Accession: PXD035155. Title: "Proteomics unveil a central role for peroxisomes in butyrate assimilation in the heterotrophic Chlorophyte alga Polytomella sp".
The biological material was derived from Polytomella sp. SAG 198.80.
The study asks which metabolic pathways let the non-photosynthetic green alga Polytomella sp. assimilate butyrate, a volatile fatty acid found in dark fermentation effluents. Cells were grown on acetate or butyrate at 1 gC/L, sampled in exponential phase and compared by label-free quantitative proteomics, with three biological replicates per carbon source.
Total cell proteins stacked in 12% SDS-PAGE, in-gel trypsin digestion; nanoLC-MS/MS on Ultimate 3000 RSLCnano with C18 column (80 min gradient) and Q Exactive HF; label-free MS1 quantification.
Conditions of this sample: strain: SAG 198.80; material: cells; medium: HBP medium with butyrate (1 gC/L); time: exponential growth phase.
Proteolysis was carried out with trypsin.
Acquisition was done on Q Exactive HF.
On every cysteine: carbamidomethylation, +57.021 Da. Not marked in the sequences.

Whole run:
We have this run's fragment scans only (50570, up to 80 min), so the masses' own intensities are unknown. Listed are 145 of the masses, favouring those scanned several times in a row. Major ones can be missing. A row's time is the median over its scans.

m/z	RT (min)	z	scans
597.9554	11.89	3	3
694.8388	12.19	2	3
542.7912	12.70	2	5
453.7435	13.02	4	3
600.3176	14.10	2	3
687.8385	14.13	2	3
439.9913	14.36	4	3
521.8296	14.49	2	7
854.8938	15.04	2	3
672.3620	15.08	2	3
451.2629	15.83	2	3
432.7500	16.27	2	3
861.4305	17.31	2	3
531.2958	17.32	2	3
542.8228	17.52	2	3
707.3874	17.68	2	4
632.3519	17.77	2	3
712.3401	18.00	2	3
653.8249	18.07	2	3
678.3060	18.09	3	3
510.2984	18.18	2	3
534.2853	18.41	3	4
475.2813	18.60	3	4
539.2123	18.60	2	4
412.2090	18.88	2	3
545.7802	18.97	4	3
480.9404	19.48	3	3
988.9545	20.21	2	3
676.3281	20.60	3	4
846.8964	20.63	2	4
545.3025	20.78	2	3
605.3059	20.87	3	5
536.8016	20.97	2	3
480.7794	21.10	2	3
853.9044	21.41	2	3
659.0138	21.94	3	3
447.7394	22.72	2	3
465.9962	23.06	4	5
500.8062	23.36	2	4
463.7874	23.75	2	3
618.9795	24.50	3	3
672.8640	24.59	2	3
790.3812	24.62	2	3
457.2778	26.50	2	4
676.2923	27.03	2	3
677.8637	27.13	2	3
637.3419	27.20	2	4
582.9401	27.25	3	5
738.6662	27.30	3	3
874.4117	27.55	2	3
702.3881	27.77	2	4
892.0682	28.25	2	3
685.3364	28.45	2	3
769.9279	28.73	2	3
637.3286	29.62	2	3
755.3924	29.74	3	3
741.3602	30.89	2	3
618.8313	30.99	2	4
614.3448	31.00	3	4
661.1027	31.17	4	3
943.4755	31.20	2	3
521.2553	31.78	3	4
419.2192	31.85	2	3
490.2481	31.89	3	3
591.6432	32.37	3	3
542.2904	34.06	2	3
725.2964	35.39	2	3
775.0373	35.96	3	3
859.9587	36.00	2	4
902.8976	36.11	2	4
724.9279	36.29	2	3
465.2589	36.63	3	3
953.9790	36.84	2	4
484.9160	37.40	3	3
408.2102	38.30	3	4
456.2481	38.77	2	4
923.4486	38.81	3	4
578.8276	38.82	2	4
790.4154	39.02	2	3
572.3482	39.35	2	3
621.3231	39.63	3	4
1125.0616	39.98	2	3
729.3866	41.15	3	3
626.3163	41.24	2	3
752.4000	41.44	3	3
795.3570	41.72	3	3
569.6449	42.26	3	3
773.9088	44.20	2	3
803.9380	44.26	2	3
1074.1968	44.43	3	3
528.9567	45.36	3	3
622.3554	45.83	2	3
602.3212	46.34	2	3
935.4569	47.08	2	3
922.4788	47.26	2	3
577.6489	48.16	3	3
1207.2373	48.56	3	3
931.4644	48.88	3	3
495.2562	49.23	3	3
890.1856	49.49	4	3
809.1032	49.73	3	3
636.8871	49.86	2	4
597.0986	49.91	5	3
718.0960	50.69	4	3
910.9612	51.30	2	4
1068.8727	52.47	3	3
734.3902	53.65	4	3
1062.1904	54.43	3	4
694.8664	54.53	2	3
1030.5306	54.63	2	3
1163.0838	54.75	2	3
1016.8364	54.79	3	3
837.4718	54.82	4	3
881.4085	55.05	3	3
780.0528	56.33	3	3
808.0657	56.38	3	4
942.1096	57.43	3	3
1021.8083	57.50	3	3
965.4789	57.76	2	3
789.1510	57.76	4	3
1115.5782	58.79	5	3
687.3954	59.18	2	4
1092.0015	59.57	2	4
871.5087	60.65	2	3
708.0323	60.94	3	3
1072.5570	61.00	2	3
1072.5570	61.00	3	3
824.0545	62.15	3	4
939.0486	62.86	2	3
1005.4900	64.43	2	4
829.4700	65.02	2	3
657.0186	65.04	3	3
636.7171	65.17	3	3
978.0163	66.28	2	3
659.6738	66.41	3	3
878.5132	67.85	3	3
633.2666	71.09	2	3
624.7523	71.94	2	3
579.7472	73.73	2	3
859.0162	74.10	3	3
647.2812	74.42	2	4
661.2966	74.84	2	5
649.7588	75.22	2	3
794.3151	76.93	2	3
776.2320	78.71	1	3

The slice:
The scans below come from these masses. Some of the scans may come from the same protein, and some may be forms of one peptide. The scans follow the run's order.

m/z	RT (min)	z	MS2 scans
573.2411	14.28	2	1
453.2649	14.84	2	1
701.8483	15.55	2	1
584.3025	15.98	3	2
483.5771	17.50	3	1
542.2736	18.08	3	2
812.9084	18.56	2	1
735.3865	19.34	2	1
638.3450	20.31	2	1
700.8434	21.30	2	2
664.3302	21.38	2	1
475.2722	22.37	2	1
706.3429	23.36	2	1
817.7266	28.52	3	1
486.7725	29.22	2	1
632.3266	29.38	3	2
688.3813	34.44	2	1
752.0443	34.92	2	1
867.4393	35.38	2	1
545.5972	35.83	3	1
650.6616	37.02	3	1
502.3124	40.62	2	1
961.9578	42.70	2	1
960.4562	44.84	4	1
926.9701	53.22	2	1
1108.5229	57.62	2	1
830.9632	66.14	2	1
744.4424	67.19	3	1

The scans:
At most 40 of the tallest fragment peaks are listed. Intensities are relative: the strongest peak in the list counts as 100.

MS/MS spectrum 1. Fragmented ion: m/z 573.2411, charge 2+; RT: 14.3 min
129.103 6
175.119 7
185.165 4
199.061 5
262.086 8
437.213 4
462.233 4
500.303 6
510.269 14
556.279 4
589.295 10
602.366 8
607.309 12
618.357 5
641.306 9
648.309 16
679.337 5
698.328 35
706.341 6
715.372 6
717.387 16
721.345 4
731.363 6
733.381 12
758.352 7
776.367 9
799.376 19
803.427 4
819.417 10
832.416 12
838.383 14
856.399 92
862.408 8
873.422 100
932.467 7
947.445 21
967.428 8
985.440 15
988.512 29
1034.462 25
Labelled peaks:
y_1 +R 175.119
y_4 +SFT 510.269
y_5 +M 641.306
y_6 +G 698.328
y_7 +T 799.376
y_8 +G 856.399
y_9 +E 985.440
y_8-H2O 838.383
y_9-H2O 967.428
a_2 262.086
ID: CEGTGMSFTR, confident, 99%
Protein: Uncharacterized protein (PPAR00522_LOCUS6461, A0A7S0URQ0, Polytomella parva)

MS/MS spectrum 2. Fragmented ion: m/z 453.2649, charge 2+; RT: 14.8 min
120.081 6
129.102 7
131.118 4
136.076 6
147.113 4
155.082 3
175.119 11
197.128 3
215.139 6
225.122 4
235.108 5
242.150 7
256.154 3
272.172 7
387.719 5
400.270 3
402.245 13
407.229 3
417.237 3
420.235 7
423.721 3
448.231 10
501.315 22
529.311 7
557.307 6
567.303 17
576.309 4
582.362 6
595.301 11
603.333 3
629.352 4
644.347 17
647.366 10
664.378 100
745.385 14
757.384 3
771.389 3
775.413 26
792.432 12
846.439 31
Labelled peaks:
y_1 +R 175.119
y_4 +GVA 402.245
y_5 +V 501.315
y_6 +Y 664.378
y_7 +Q 792.432
b_2 +LQ 242.150
y_7-NH3 775.413
b_2-NH3 225.122
immonium Y 136.076
ID: LQYVGVAR, confident, 99%
Protein: Glutaredoxin domain-containing protein (PPAR00522_LOCUS6182, A0A7S0UUM8, Polytomella parva)

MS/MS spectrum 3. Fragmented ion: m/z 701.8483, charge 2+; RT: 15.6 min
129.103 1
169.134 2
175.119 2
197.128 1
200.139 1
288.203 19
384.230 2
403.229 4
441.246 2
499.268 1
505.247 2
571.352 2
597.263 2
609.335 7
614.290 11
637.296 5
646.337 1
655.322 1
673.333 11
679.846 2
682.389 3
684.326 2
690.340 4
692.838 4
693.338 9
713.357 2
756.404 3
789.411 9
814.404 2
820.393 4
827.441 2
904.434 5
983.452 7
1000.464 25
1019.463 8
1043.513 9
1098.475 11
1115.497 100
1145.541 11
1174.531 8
Labelled peaks:
y_1 +R 175.119
y_2 +L 288.203
y_3 +D 403.229
y_6 +TAD 690.340
y_7 +V 789.411
y_8 +D 904.434
y_9 +D 1019.463
b_3 +NLR 384.230
b_4 +D 499.268
b_5 +D 614.290
b_6 +V 713.357
b_7 +T 814.404
b_9 +AD 1000.464
b_10 +D 1115.497
b_5-NH3 597.263
b_9-NH3 983.452
b_10-NH3 1098.475
a_2 200.139
precursor-H2O 2+ 692.838
precursor-NH3 2+ 693.338
ID: NLRDDVTADDLR, confident, 99%
Protein: RRM domain-containing protein (PPAR00522_LOCUS6060, A0A7S0UWD7, Polytomella parva)

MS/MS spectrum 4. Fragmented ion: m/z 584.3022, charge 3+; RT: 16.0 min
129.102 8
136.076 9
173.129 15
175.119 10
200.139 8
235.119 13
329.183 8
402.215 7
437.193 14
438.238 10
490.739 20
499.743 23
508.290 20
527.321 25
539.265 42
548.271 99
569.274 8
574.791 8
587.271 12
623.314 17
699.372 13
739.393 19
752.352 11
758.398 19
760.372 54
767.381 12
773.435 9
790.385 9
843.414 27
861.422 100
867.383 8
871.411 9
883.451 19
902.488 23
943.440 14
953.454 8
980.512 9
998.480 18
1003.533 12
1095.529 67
Labelled peaks: no assignments
ID: not identified

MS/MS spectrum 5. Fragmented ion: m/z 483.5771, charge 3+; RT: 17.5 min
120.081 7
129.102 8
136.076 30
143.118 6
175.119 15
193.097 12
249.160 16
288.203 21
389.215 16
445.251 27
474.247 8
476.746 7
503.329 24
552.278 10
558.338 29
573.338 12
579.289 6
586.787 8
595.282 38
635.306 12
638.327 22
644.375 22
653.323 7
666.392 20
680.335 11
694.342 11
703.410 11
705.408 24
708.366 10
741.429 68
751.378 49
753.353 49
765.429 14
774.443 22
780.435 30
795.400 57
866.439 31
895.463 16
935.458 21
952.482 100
Labelled peaks:
y_1 +R 175.119
y_4 +SIK 503.329
y_5 +Y 666.392
y_6 +N 780.435
y_7 +D 895.463
y_8 +G 952.482
y_8 2+ 476.746
y_10 2+ +GY 586.787
y_8-NH3 935.458
a_2 249.160
immonium Y 136.076
ID: YLGYGDNYSIKR, confident, 99%
Protein: NADH dehydrogenase [ubiquinone] iron-sulfur protein 4, mitochondrial (PPAR00522_LOCUS16427, A0A7S0VGQ2, Polytomella parva)

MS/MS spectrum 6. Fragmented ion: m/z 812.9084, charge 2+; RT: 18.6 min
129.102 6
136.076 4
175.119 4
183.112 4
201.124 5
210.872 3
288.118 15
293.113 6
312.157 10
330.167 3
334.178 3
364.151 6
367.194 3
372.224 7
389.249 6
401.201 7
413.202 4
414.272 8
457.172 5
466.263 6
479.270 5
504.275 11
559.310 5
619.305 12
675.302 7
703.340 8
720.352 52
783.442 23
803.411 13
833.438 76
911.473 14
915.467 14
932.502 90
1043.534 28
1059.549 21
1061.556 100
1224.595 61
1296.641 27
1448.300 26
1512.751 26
Labelled peaks:
y_3 +NKK 389.249
y_4 +D 504.275
y_5 +D 619.305
y_6 +T 720.352
y_7 +L 833.438
y_8 +V 932.502
y_9 +E 1061.556
y_10 +Y 1224.595
b_2 +IS 201.124
b_3 +E 330.167
b_4 +A 401.201
y_1-H2O 129.102
y_3-NH3 372.224
y_8-NH3 915.467
y_9-H2O 1043.534
b_2-H2O 183.112
b_3-H2O 312.157
b_6-H2O 675.302
int(SEA) 288.118
int(YE) 293.113
int(EAY) 364.151
immonium Y 136.076
ID: ISEAYEVLTDDNKK, confident, 99%
Protein: Uncharacterized protein (PPAR00522_LOCUS6461, A0A7S0URQ0, Polytomella parva)

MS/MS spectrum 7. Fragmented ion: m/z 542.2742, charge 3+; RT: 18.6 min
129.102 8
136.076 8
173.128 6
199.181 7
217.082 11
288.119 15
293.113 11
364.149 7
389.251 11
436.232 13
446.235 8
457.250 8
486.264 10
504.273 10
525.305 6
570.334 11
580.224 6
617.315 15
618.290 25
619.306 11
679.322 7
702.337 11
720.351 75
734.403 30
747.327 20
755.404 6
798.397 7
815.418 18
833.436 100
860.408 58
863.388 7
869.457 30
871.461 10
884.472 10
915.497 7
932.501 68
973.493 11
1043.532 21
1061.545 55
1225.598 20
The same neutral mass as scan 6, in a different charge state and at about the same time. The peaks in common include scan 6's y_3, y_4, y_5, y_6, y_7, y_8 and y_9.
Labelled peaks:
y_3 +NKK 389.251
y_4 +D 504.273
y_5 +D 619.306
y_6 +T 720.351
y_7 +L 833.436
y_8 +V 932.501
y_9 +E 1061.545
y_1-H2O 129.102
y_4-H2O 486.264
y_6-H2O 702.337
y_7-H2O 815.418
y_9-H2O 1043.532
a_2 173.128
int(SE) 217.082
int(SEA) 288.119
int(YE) 293.113
int(EAY) 364.149
immonium Y 136.076
ID: ISEAYEVLTDDNKK, confident, 99%
Protein: Uncharacterized protein (PPAR00522_LOCUS6461, A0A7S0URQ0, Polytomella parva)

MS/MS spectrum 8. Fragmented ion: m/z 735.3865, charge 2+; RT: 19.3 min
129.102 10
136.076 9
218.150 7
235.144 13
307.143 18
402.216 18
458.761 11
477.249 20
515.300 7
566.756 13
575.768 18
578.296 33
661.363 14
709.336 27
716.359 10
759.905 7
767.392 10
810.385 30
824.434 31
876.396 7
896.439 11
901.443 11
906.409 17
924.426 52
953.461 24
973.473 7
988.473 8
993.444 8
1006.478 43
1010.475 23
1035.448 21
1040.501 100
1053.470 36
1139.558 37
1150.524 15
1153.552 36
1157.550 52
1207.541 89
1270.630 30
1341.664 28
Labelled peaks: no assignments
ID: no reliable match

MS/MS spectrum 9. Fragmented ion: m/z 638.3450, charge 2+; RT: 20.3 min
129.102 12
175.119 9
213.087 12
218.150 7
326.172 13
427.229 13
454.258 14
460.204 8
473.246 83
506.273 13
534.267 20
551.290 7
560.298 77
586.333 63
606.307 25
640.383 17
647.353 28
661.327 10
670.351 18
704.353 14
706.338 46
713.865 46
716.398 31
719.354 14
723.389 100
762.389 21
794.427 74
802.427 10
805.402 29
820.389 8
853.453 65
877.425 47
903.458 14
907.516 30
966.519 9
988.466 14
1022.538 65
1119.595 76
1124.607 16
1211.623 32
Labelled peaks:
y_1 +R 175.119
y_4 +PSN 473.246
y_5 +L 586.333
y_6 +H 723.389
y_7 +A 794.427
y_8 +L 907.516
y_8 2+ 454.258
y_9 +D 1022.538
y_10 +P 1119.595
y_10 2+ 560.298
b_11 2+ 551.290
a_2 129.102
int(PD) 213.087
int(PDL) 326.172
int(PDLAH) 534.267
int(PDLAHL) 647.353
ID: GVPDLAHLPSNR, confident, 99%
Protein: NADH dehydrogenase [ubiquinone] iron-sulfur protein 4, mitochondrial (PPAR00522_LOCUS16427, A0A7S0VGQ2, Polytomella parva)

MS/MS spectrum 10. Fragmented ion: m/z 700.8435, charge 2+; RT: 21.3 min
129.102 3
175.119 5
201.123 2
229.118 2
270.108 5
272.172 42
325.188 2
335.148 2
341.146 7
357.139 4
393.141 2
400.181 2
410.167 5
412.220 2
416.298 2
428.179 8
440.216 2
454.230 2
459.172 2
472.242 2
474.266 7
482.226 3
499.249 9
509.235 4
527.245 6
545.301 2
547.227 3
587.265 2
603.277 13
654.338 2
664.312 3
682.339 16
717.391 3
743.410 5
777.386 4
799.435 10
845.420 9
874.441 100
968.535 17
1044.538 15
Labelled peaks:
y_1 +R 175.119
y_2 +P 272.172
y_5 +NYD 664.312
y_6 +L 777.386
y_7 +P 874.441
y_9 +AV 1044.538
b_4 357.139
b_5 +A 428.179
b_6 +V 527.245
b_5-H2O 410.167
b_6-H2O 509.235
a_5 400.181
a_6 499.249
int(PGD) 270.108
int(PLN) 325.188
int(PGDA) 341.146
int(NYD) 393.141
int(PGDAV) 440.216
int(PLNYD) 603.277
ID: SPGDAVPLNYDPR, confident, 99%
Protein: Coatomer alpha subunit C-terminal domain-containing protein (PPAR00522_LOCUS9745, A0A7S0UZ70, Polytomella parva)

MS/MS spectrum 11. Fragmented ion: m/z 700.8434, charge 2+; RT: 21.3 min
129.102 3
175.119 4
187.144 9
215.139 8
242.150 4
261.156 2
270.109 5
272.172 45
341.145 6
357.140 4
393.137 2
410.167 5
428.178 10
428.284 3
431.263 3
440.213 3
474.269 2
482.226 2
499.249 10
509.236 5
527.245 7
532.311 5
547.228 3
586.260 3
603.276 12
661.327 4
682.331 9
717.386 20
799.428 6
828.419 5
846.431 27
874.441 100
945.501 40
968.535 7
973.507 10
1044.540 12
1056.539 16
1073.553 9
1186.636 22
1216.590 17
The same precursor as scan 10 and at about the same time. Recurring here: scan 10's b_4, b_5, b_6, y_1, y_2, y_7 and y_9.
Labelled peaks:
y_1 +R 175.119
y_2 +P 272.172
y_7 874.441
y_8 +V 973.507
y_9 +A 1044.540
y_11 +GD 1216.590
b_4 357.140
b_5 +A 428.178
b_6 +V 527.245
b_5-H2O 410.167
b_6-H2O 509.236
a_6 499.249
int(PGD) 270.109
int(PGDA) 341.145
int(NYD) 393.137
int(PGDAV) 440.213
int(PLNYD) 603.276
ID: SPGDAVPLNYDPR, confident, 99%
Protein: Coatomer alpha subunit C-terminal domain-containing protein (PPAR00522_LOCUS9745, A0A7S0UZ70, Polytomella parva)
Further peaks fit a co-eluting peptide: TILQVEGQTGLNK [z=2] - b_2 215.139, y_2 261.156, y_4 431.263, y_5 532.311, y_7 717.386, y_8 846.431, y_9 945.501, y_10 1073.553, y_11 1186.636

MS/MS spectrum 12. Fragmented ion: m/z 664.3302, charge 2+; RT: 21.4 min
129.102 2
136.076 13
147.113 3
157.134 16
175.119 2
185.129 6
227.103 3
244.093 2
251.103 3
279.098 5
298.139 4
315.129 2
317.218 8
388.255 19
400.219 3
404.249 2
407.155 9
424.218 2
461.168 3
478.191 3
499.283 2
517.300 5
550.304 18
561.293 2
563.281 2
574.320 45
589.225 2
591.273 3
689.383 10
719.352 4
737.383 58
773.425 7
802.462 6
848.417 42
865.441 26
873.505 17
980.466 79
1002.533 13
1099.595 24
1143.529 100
Labelled peaks:
y_1 +K 147.113
y_3 +GL 317.218
y_4 +A 388.255
y_5 +E 517.300
y_6 +G 574.320
y_7 +Y 737.383
y_8 +Q 865.441
y_9 +D 980.466
y_10 +Y 1143.529
b_2 +AI 185.129
b_5 +YDQ 591.273
y_1-H2O 129.102
y_5-H2O 499.283
y_8-NH3 848.417
y_8-H2O 2+ 424.218
a_2 157.134
a_5 563.281
int(DQ) 244.093
int(YD-CO) 251.103
int(YD) 279.098
int(GEAG) 315.129
int(YDQ) 407.155
int(QYGE) 478.191
immonium Y 136.076
ID: AIYDQYGEAGLK, confident, 99%
Protein: Uncharacterized protein (PPAR00522_LOCUS6461, A0A7S0URQ0, Polytomella parva)

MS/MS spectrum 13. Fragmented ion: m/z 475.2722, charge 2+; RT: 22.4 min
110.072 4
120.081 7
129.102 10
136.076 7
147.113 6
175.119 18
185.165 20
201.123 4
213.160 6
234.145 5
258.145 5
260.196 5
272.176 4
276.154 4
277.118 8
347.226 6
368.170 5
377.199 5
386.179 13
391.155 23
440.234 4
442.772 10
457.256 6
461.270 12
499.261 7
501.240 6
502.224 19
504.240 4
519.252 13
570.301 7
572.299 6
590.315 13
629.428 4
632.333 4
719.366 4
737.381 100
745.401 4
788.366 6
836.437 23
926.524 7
Labelled peaks:
y_1 +K 147.113
y_2 +S 234.145
y_3 +L 347.226
y_4 +N 461.270
y_5 +E 590.315
y_6 +F 737.381
b_2 +IV 213.160
y_1-H2O 129.102
y_5-H2O 572.299
y_6-H2O 719.366
a_2 185.165
int(LS) 201.123
int(FE) 277.118
immonium F 120.081
ID: IVFENLSK, confident, 99%
Protein: NADH dehydrogenase [ubiquinone] iron-sulfur protein 4, mitochondrial (PPAR00522_LOCUS16427, A0A7S0VGQ2, Polytomella parva)

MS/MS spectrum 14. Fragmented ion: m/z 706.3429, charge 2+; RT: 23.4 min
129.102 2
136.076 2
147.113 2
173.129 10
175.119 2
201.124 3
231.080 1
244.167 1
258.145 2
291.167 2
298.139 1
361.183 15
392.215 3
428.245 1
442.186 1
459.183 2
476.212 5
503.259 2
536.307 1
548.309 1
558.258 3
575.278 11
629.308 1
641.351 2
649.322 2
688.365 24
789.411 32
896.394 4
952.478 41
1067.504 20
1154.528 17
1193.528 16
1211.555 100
Labelled peaks:
y_1 +R 175.119
y_3 +GE 361.183
y_4 +D 476.212
y_5 +V 575.278
y_6 +L 688.365
y_7 +T 789.411
y_8 +Y 952.478
y_9 +D 1067.504
y_10 +S 1154.528
y_11 +G 1211.555
b_2 +SL 201.124
b_3 +G 258.145
y_4-NH3 459.183
y_5-NH3 558.258
a_2 173.129
immonium Y 136.076
ID: SLGSDYTLVDGER, fairly confident, 90%
Protein: Beta'-coat protein (PPAR00522_LOCUS19012, A0A7S0VFA5, Polytomella parva)

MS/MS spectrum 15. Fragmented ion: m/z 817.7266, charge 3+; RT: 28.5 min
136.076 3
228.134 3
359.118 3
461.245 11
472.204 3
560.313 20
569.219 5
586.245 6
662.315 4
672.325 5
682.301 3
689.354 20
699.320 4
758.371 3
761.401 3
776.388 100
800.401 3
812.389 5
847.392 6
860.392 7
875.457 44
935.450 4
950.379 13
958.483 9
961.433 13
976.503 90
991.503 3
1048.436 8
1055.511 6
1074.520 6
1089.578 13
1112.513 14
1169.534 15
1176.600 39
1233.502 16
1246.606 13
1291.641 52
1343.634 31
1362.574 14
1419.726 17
Labelled peaks:
y_4 461.245
y_5 +V 560.313
y_6 +E 689.354
y_7 +S 776.388
y_8 +V 875.457
y_9 +T 976.503
y_10 +I 1089.578
y_11 +S 1176.600
y_12 +D 1291.641
y_13 +K 1419.726
y_20 2+ 1112.513
y_21 2+ +N 1169.534
b_2 +IN 228.134
b_4 +DE 472.204
b_5 +N 586.245
b_6 +L 699.320
b_12 1362.574
y_6-NH3 672.325
y_7-H2O 758.371
y_9-H2O 958.483
b_5-NH3 569.219
b_6-NH3 682.301
int(NDE) 359.118
ID: INDENLDSMKDSITVSEVSQAR, confident, 99%
Protein: Prefoldin subunit 3 (PPAR00522_LOCUS14648, A0A7S0YJW8, Polytomella parva)

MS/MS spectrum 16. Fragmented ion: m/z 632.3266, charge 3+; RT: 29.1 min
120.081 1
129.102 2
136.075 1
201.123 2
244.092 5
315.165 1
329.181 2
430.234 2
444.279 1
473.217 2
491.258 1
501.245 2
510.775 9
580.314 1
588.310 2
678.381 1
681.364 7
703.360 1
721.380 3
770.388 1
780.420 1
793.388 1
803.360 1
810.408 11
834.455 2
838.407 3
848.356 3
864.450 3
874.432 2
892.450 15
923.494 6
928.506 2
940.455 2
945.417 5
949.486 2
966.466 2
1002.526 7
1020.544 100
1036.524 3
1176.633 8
Labelled peaks:
y_4 580.314
y_5 +T 681.364
y_6 +E 810.408
y_7 +L 923.494
y_8 +P 1020.544
y_8 2+ 510.775
y_10 +GV 1176.633
b_3 +AGD 244.092
y_1-H2O 129.102
y_6-NH3 793.388
y_8-H2O 1002.526
int(SAGV) 315.165
immonium F 120.081
immonium Y 136.075
ID: AGDIGFSAGVPLETYNRK, fairly confident, 90%
Protein: NADH dehydrogenase [ubiquinone] iron-sulfur protein 4, mitochondrial (PPAR00522_LOCUS16427, A0A7S0VGQ2, Polytomella parva)

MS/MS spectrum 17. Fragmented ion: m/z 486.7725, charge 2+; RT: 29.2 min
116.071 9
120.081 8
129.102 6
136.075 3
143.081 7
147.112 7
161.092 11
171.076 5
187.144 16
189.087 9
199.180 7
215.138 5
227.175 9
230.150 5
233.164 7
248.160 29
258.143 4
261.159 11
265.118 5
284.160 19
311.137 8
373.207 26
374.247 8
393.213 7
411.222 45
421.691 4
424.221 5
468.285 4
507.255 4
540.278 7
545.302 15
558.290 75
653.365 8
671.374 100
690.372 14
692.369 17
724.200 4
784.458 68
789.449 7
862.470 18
Labelled peaks:
y_1 +K 147.112
y_2 +T 248.160
y_3 +Y 411.222
y_4 +F 558.290
y_5 +L 671.374
y_6 +L 784.458
b_2 +ST 189.087
y_1-H2O 129.102
y_2-H2O 230.150
y_3-H2O 393.213
y_4-H2O 540.278
y_5-H2O 653.365
b_2-H2O 171.076
b_3-H2O 284.160
a_2 161.092
int(TL-CO) 187.144
int(LL-CO) 199.180
int(TL) 215.138
int(LL) 227.175
int(LF-CO) 233.164
int(LF) 261.159
int(YT) 265.118
int(FY) 311.137
int(LFY) 424.221
immonium F 120.081
immonium Y 136.075
ID: STLLFYTK, confident, 99%
Protein: NADH dehydrogenase [ubiquinone] iron-sulfur protein 4, mitochondrial (PPAR00522_LOCUS16427, A0A7S0VGQ2, Polytomella parva)

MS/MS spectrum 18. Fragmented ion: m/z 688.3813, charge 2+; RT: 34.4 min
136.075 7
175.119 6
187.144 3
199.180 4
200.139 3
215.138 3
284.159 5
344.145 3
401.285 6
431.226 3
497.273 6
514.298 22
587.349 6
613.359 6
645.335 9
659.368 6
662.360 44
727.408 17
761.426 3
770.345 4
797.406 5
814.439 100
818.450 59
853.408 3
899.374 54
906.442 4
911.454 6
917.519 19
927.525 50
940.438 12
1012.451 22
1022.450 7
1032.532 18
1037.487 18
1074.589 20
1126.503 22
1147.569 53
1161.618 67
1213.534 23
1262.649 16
Labelled peaks:
y_1 +R 175.119
y_4 +PIE 514.298
y_5 +V 613.359
y_6 +N 727.408
y_7 +S 814.439
y_8 +I 927.525
y_9 +F 1074.589
y_10 +S 1161.618
b_2 +IT 215.138
y_4-NH3 497.273
y_7-NH3 797.406
b_3-H2O 284.159
b_4-H2O 431.226
a_2 187.144
ID: ITSFISNVPIER, confident, 99%
Protein: ABC transporter (PPAR00522_LOCUS18046, A0A7S0VC09, Polytomella parva)

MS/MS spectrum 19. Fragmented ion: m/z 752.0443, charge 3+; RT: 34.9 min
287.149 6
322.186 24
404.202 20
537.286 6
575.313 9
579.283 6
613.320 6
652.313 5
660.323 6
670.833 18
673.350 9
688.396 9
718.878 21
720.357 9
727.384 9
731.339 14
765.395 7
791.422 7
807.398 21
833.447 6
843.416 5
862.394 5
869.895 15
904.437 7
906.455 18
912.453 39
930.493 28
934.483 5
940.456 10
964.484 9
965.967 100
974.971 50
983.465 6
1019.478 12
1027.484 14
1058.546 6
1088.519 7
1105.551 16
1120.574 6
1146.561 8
Labelled peaks:
y_2 +FR 322.186
y_7 906.455
y_9 2+ +RY 613.320
y_10 2+ +D 670.833
y_14 2+ 869.895
y_16 2+ +PI 974.971
b_8 912.453
b_9 +D 1027.484
b_12 2+ +RYD 731.339
b_16 2+ 965.967
b_2-NH3 287.149
ID: FRPIPGEDDRYDLQIDFR at M+2, fairly confident, 90%
Protein: Uncharacterized protein (PPAR00522_LOCUS6461, A0A7S0URQ0, Polytomella parva)

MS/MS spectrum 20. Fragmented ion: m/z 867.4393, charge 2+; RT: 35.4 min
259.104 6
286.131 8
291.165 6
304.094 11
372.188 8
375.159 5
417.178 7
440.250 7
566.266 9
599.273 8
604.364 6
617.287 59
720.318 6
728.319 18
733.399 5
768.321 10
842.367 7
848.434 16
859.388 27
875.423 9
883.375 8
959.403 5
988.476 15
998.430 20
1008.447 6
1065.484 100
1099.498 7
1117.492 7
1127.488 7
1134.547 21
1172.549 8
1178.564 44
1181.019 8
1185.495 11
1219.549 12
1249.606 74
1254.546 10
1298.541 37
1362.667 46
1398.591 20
Labelled peaks:
y_6 604.364
y_7 +E 733.399
y_8 +D 848.434
y_9 +C 1008.447
y_10 +G 1065.484
y_11 +I 1178.564
y_12 +A 1249.606
y_13 +L 1362.667
b_3 +GSN 259.104
b_4 +L 372.188
ID: GSNLLAIGCDEGTSVIK, confident, 99%
Protein: Beta'-coat protein (PPAR00522_LOCUS19012, A0A7S0VFA5, Polytomella parva)

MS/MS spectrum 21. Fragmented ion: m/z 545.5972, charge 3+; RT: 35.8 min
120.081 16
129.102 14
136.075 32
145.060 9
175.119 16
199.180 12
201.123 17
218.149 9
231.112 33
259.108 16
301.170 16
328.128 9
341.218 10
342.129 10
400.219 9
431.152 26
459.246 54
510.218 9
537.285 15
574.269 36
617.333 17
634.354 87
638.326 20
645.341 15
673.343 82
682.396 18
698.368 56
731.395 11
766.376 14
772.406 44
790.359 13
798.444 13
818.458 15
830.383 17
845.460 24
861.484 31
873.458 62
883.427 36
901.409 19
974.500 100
Labelled peaks:
y_1 +R 175.119
y_3 +HF 459.246
y_4 +D 574.269
y_5 +V 673.343
y_6 +V 772.406
y_7 +T 873.458
y_8 +T 974.500
y_9 2+ +V 537.285
int(VT) 201.123
int(PDE) 342.129
immonium F 120.081
immonium Y 136.075
ID: YGPDEVTTVVDHFR, confident, 99%
Protein: RCK N-terminal domain-containing protein (PPAR00522_LOCUS7322, A0A7S0UW91, Polytomella parva)

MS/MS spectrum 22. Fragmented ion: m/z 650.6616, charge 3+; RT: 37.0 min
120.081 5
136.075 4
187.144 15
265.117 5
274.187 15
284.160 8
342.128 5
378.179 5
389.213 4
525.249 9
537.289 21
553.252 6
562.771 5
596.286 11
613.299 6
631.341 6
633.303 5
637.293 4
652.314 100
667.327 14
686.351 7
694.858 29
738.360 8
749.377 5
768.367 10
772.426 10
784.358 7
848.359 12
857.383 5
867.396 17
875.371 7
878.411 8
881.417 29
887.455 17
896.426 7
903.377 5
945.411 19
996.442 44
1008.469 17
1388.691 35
Labelled peaks:
y_3 +CAK 378.179
y_4 +F 525.249
y_5 +A 596.286
y_6 +A 667.327
y_7 +A 738.360
y_8 +E 867.396
y_9 +E 996.442
y_10 2+ +K 562.771
y_11 2+ +T 613.299
y_13 2+ +FY 768.367
b_3-H2O 284.160
immonium F 120.081
immonium Y 136.075
ID: STLLFYTKEEAAAFCAK, confident, 99%
Protein: NADH dehydrogenase [ubiquinone] iron-sulfur protein 4, mitochondrial (PPAR00522_LOCUS16427, A0A7S0VGQ2, Polytomella parva)

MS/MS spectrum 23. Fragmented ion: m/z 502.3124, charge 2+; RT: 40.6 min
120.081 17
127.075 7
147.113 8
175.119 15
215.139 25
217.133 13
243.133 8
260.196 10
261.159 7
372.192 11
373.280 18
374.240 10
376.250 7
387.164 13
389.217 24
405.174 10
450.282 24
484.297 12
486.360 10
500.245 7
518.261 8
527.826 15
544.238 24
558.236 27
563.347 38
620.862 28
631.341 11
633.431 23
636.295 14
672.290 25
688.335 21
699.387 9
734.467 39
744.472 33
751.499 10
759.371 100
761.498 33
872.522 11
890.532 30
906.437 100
Labelled peaks:
y_1 +K 147.113
y_2 +L 260.196
y_3 +L 373.280
y_4 +L 486.360
y_5 +F 633.431
y_6 +Q 761.498
y_7 +E 890.532
b_2 +LE 243.133
b_4 +QF 518.261
b_5 +L 631.341
y_6-NH3 744.472
y_7-H2O 872.522
b_4-H2O 500.245
a_2 215.139
int(FLL) 374.240
int(EQF-H2O) 387.164
int(QFL) 389.217
int(EQF) 405.174
immonium F 120.081
ID: LEQFLLLK, confident, 99%
Protein: a variant or close relative of ABC transporter (PPAR00522_LOCUS18046, A0A7S0VC09, Polytomella parva)

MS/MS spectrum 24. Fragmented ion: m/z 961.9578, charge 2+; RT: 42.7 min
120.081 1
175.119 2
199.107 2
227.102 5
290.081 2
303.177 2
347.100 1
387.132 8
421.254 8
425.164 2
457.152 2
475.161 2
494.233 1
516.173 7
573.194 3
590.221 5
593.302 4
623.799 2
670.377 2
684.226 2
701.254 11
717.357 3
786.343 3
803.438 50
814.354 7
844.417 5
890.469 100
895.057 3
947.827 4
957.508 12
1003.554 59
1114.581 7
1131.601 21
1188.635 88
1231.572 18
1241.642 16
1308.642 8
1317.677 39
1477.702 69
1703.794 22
Labelled peaks:
y_1 +R 175.119
y_3 +FV 421.254
y_5 +GD 593.302
y_7 +PL 803.438
y_8 +S 890.469
y_9 +I 1003.554
y_10 +Q 1131.601
y_11 +G 1188.635
y_12 +E 1317.677
y_13 +C 1477.702
y_15 +PE 1703.794
y_10-NH3 1114.581
int(PE-CO) 199.107
int(PE) 227.102
int(EC) 290.081
int(CEG) 347.100
int(PEC) 387.132
int(CEGQ) 475.161
int(PECE) 516.173
int(PECEG) 573.194
int(PECEGQ) 701.254
immonium F 120.081
ID: FAPECEGQISPLGDFVR at M+1, confident, 99%
Protein: Coatomer alpha subunit C-terminal domain-containing protein (PPAR00522_LOCUS9745, A0A7S0UZ70, Polytomella parva)

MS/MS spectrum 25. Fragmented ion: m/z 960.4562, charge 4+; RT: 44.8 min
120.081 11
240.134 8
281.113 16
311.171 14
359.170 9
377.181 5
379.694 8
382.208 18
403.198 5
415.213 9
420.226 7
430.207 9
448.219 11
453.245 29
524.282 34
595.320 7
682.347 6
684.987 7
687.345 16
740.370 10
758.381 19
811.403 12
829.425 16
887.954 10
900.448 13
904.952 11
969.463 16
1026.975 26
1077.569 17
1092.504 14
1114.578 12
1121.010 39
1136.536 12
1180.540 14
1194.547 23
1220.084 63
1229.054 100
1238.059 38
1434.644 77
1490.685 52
Labelled peaks: no assignments
ID: unknown

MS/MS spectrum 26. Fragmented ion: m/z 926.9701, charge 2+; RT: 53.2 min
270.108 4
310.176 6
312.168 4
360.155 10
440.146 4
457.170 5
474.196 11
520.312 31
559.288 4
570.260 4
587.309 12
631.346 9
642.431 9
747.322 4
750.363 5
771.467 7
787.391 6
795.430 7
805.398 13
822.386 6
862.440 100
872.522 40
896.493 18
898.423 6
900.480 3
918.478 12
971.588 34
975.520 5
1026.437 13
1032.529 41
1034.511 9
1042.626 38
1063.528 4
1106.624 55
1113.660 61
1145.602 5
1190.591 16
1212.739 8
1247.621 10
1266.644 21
Labelled peaks:
y_2 +YK 310.176
y_4 +PI 520.312
y_6 +FQ 795.430
y_7 +T 896.493
y_9 +PI 1106.624
y_10 +C 1266.644
b_4 474.196
b_6 +LC 747.322
y_5-NH3 631.346
b_4-NH3 457.170
b_5-NH3 570.260
int(PFD) 360.155
ID: NPFDLCPITFQPIYK, confident, 99%
Protein: Coatomer alpha subunit C-terminal domain-containing protein (PPAR00522_LOCUS9745, A0A7S0UZ70, Polytomella parva)

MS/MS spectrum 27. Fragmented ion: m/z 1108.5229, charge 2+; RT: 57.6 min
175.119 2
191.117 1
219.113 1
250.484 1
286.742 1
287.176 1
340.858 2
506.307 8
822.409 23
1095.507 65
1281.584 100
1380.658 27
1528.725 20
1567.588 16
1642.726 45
Labelled peaks:
y_1 +R 175.119
y_4 +FAL 506.307
y_7 +SND 822.409
y_10 +GTD 1095.507
y_11 +W 1281.584
y_12 +V 1380.658
b_2 +AF 219.113
a_2 191.117
ID: AFGQGLDFVWGTDSNDFALR, fairly confident, 90%
Protein: Beta'-coat protein (PPAR00522_LOCUS19012, A0A7S0VFA5, Polytomella parva)

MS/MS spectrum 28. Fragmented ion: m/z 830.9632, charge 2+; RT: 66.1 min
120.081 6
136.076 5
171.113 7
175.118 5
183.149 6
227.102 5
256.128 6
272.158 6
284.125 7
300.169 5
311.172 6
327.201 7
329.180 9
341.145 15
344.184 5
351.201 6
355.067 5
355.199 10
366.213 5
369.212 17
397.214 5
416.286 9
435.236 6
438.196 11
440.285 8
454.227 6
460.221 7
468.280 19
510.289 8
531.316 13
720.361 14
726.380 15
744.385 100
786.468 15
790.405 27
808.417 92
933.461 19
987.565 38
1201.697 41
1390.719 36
Labelled peaks:
y_4 416.286
y_5 +D 531.316
y_9 987.565
y_11 +TI 1201.697
b_2 +GL 171.113
b_3 +T 272.158
b_4 +G 329.180
b_5 +M 460.221
b_4-H2O 311.172
ID: GLTGMTITELIDAVVK, fairly confident, 90%
Protein: Glutaredoxin domain-containing protein (PPAR00522_LOCUS6182, A0A7S0UUM8, Polytomella parva)

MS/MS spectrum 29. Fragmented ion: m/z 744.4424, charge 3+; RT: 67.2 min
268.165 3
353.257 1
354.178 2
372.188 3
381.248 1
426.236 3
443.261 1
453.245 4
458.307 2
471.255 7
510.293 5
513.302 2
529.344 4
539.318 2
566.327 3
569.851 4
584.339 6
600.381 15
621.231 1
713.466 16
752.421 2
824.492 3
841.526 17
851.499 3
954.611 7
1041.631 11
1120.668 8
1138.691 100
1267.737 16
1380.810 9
Labelled peaks:
y_4 458.307
y_5 +A 529.344
y_6 +A 600.381
y_7 +L 713.466
y_8 +Q 841.526
y_9 +L 954.611
y_10 +S 1041.631
y_11 +P 1138.691
y_11 2+ 569.851
y_12 +E 1267.737
y_13 +L 1380.810
y_16 2+ +PAV 824.492
b_5 372.188
b_6 +V 471.255
b_7 +I 584.339
b_9 +PA 752.421
b_10 +V 851.499
b_5-H2O 354.178
b_6-H2O 453.245
b_7-H2O 566.327
a_6 443.261
int(PAV) 268.165
int(AVIP) 381.248
int(PSLQ) 426.236
int(PAVLE) 510.293
int(PSLQL) 539.318
ID: AGATAVIPAVLEPSLQLAAAVLR, confident, 99%
Protein: RCK N-terminal domain-containing protein (PPAR00522_LOCUS7322, A0A7S0UW91, Polytomella parva)

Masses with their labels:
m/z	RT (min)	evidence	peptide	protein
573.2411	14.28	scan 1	CEGTGMSFTR	Uncharacterized protein (A0A7S0URQ0)
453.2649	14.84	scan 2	LQYVGVAR	Glutaredoxin domain-containing protein (A0A7S0UUM8)
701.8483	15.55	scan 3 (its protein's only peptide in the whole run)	NLRDDVTADDLR	RRM domain-containing protein (A0A7S0UWD7) (rests on one peptide)
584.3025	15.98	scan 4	unknown	-
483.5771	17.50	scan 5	YLGYGDNYSIKR	NADH dehydrogenase [ubiquinone] iron-sulfur protein 4, mitochondrial (A0A7S0VGQ2)
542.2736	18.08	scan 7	ISEAYEVLTDDNKK	Uncharacterized protein (A0A7S0URQ0)
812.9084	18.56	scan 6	ISEAYEVLTDDNKK	Uncharacterized protein (A0A7S0URQ0)
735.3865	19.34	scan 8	unknown	-
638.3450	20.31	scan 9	GVPDLAHLPSNR	NADH dehydrogenase [ubiquinone] iron-sulfur protein 4, mitochondrial (A0A7S0VGQ2)
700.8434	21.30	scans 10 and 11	SPGDAVPLNYDPR	Coatomer alpha subunit C-terminal domain-containing protein (A0A7S0UZ70)
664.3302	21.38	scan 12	AIYDQYGEAGLK	Uncharacterized protein (A0A7S0URQ0)
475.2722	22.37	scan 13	IVFENLSK	NADH dehydrogenase [ubiquinone] iron-sulfur protein 4, mitochondrial (A0A7S0VGQ2)
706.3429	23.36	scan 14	SLGSDYTLVDGER	Beta'-coat protein (A0A7S0VFA5)
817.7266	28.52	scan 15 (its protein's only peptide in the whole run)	INDENLDSMKDSITVSEVSQAR	Prefoldin subunit 3 (A0A7S0YJW8) (rests on one peptide)
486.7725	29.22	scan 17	STLLFYTK	NADH dehydrogenase [ubiquinone] iron-sulfur protein 4, mitochondrial (A0A7S0VGQ2)
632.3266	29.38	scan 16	AGDIGFSAGVPLETYNRK	NADH dehydrogenase [ubiquinone] iron-sulfur protein 4, mitochondrial (A0A7S0VGQ2)
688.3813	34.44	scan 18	ITSFISNVPIER	ABC transporter (A0A7S0VC09)
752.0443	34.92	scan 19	FRPIPGEDDRYDLQIDFR at M+2	Uncharacterized protein (A0A7S0URQ0)
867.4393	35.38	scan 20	GSNLLAIGCDEGTSVIK	Beta'-coat protein (A0A7S0VFA5)
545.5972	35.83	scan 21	YGPDEVTTVVDHFR	RCK N-terminal domain-containing protein (A0A7S0UW91)
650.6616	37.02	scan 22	STLLFYTKEEAAAFCAK	NADH dehydrogenase [ubiquinone] iron-sulfur protein 4, mitochondrial (A0A7S0VGQ2)
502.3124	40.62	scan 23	LEQFLLLK	a variant or close relative of ABC transporter (A0A7S0VC09)
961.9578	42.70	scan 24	FAPECEGQISPLGDFVR at M+1	Coatomer alpha subunit C-terminal domain-containing protein (A0A7S0UZ70)
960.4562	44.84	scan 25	unknown	-
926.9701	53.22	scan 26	NPFDLCPITFQPIYK	Coatomer alpha subunit C-terminal domain-containing protein (A0A7S0UZ70)
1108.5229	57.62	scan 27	AFGQGLDFVWGTDSNDFALR	Beta'-coat protein (A0A7S0VFA5)
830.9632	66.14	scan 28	GLTGMTITELIDAVVK	Glutaredoxin domain-containing protein (A0A7S0UUM8)
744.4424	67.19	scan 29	AGATAVIPAVLEPSLQLAAAVLR	RCK N-terminal domain-containing protein (A0A7S0UW91)

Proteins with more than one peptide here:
- Scans 1, 6, 7, 12 and 19: 4 peptides of Uncharacterized protein (PPAR00522_LOCUS6461, A0A7S0URQ0, Polytomella parva). These scans cover residues 108-133, 174-191 and 255-264 of its 431 residues.
- Scans 2 and 28: 2 peptides of Glutaredoxin domain-containing protein (PPAR00522_LOCUS6182, A0A7S0UUM8, Polytomella parva). These scans cover residues 97-104 and 212-227 of its 320 residues.
- Scans 5, 9, 13, 16, 17 and 22: 6 peptides of NADH dehydrogenase [ubiquinone] iron-sulfur protein 4, mitochondrial (PPAR00522_LOCUS16427, A0A7S0VGQ2, Polytomella parva). These scans cover residues 48-65, 95-102, 123-139, 160-171 and 173-184 of its 185 residues.
- Scans 10, 11, 24 and 26: 3 peptides of Coatomer alpha subunit C-terminal domain-containing protein (PPAR00522_LOCUS9745, A0A7S0UZ70, Polytomella parva). These scans cover residues 227-254 and 268-284 of its 308 residues.
- Scans 14, 20 and 27: 3 peptides of Beta'-coat protein (PPAR00522_LOCUS19012, A0A7S0VFA5, Polytomella parva). These scans cover residues 282-298, 329-341 and 388-407 of its 513 residues.
- Scans 18 and 23: 2 peptides of ABC transporter (PPAR00522_LOCUS18046, A0A7S0VC09, Polytomella parva) or of its close relatives.
- Scans 21 and 29: 2 peptides of RCK N-terminal domain-containing protein (PPAR00522_LOCUS7322, A0A7S0UW91, Polytomella parva). These scans cover residues 665-687 and 691-704 of its 760 residues.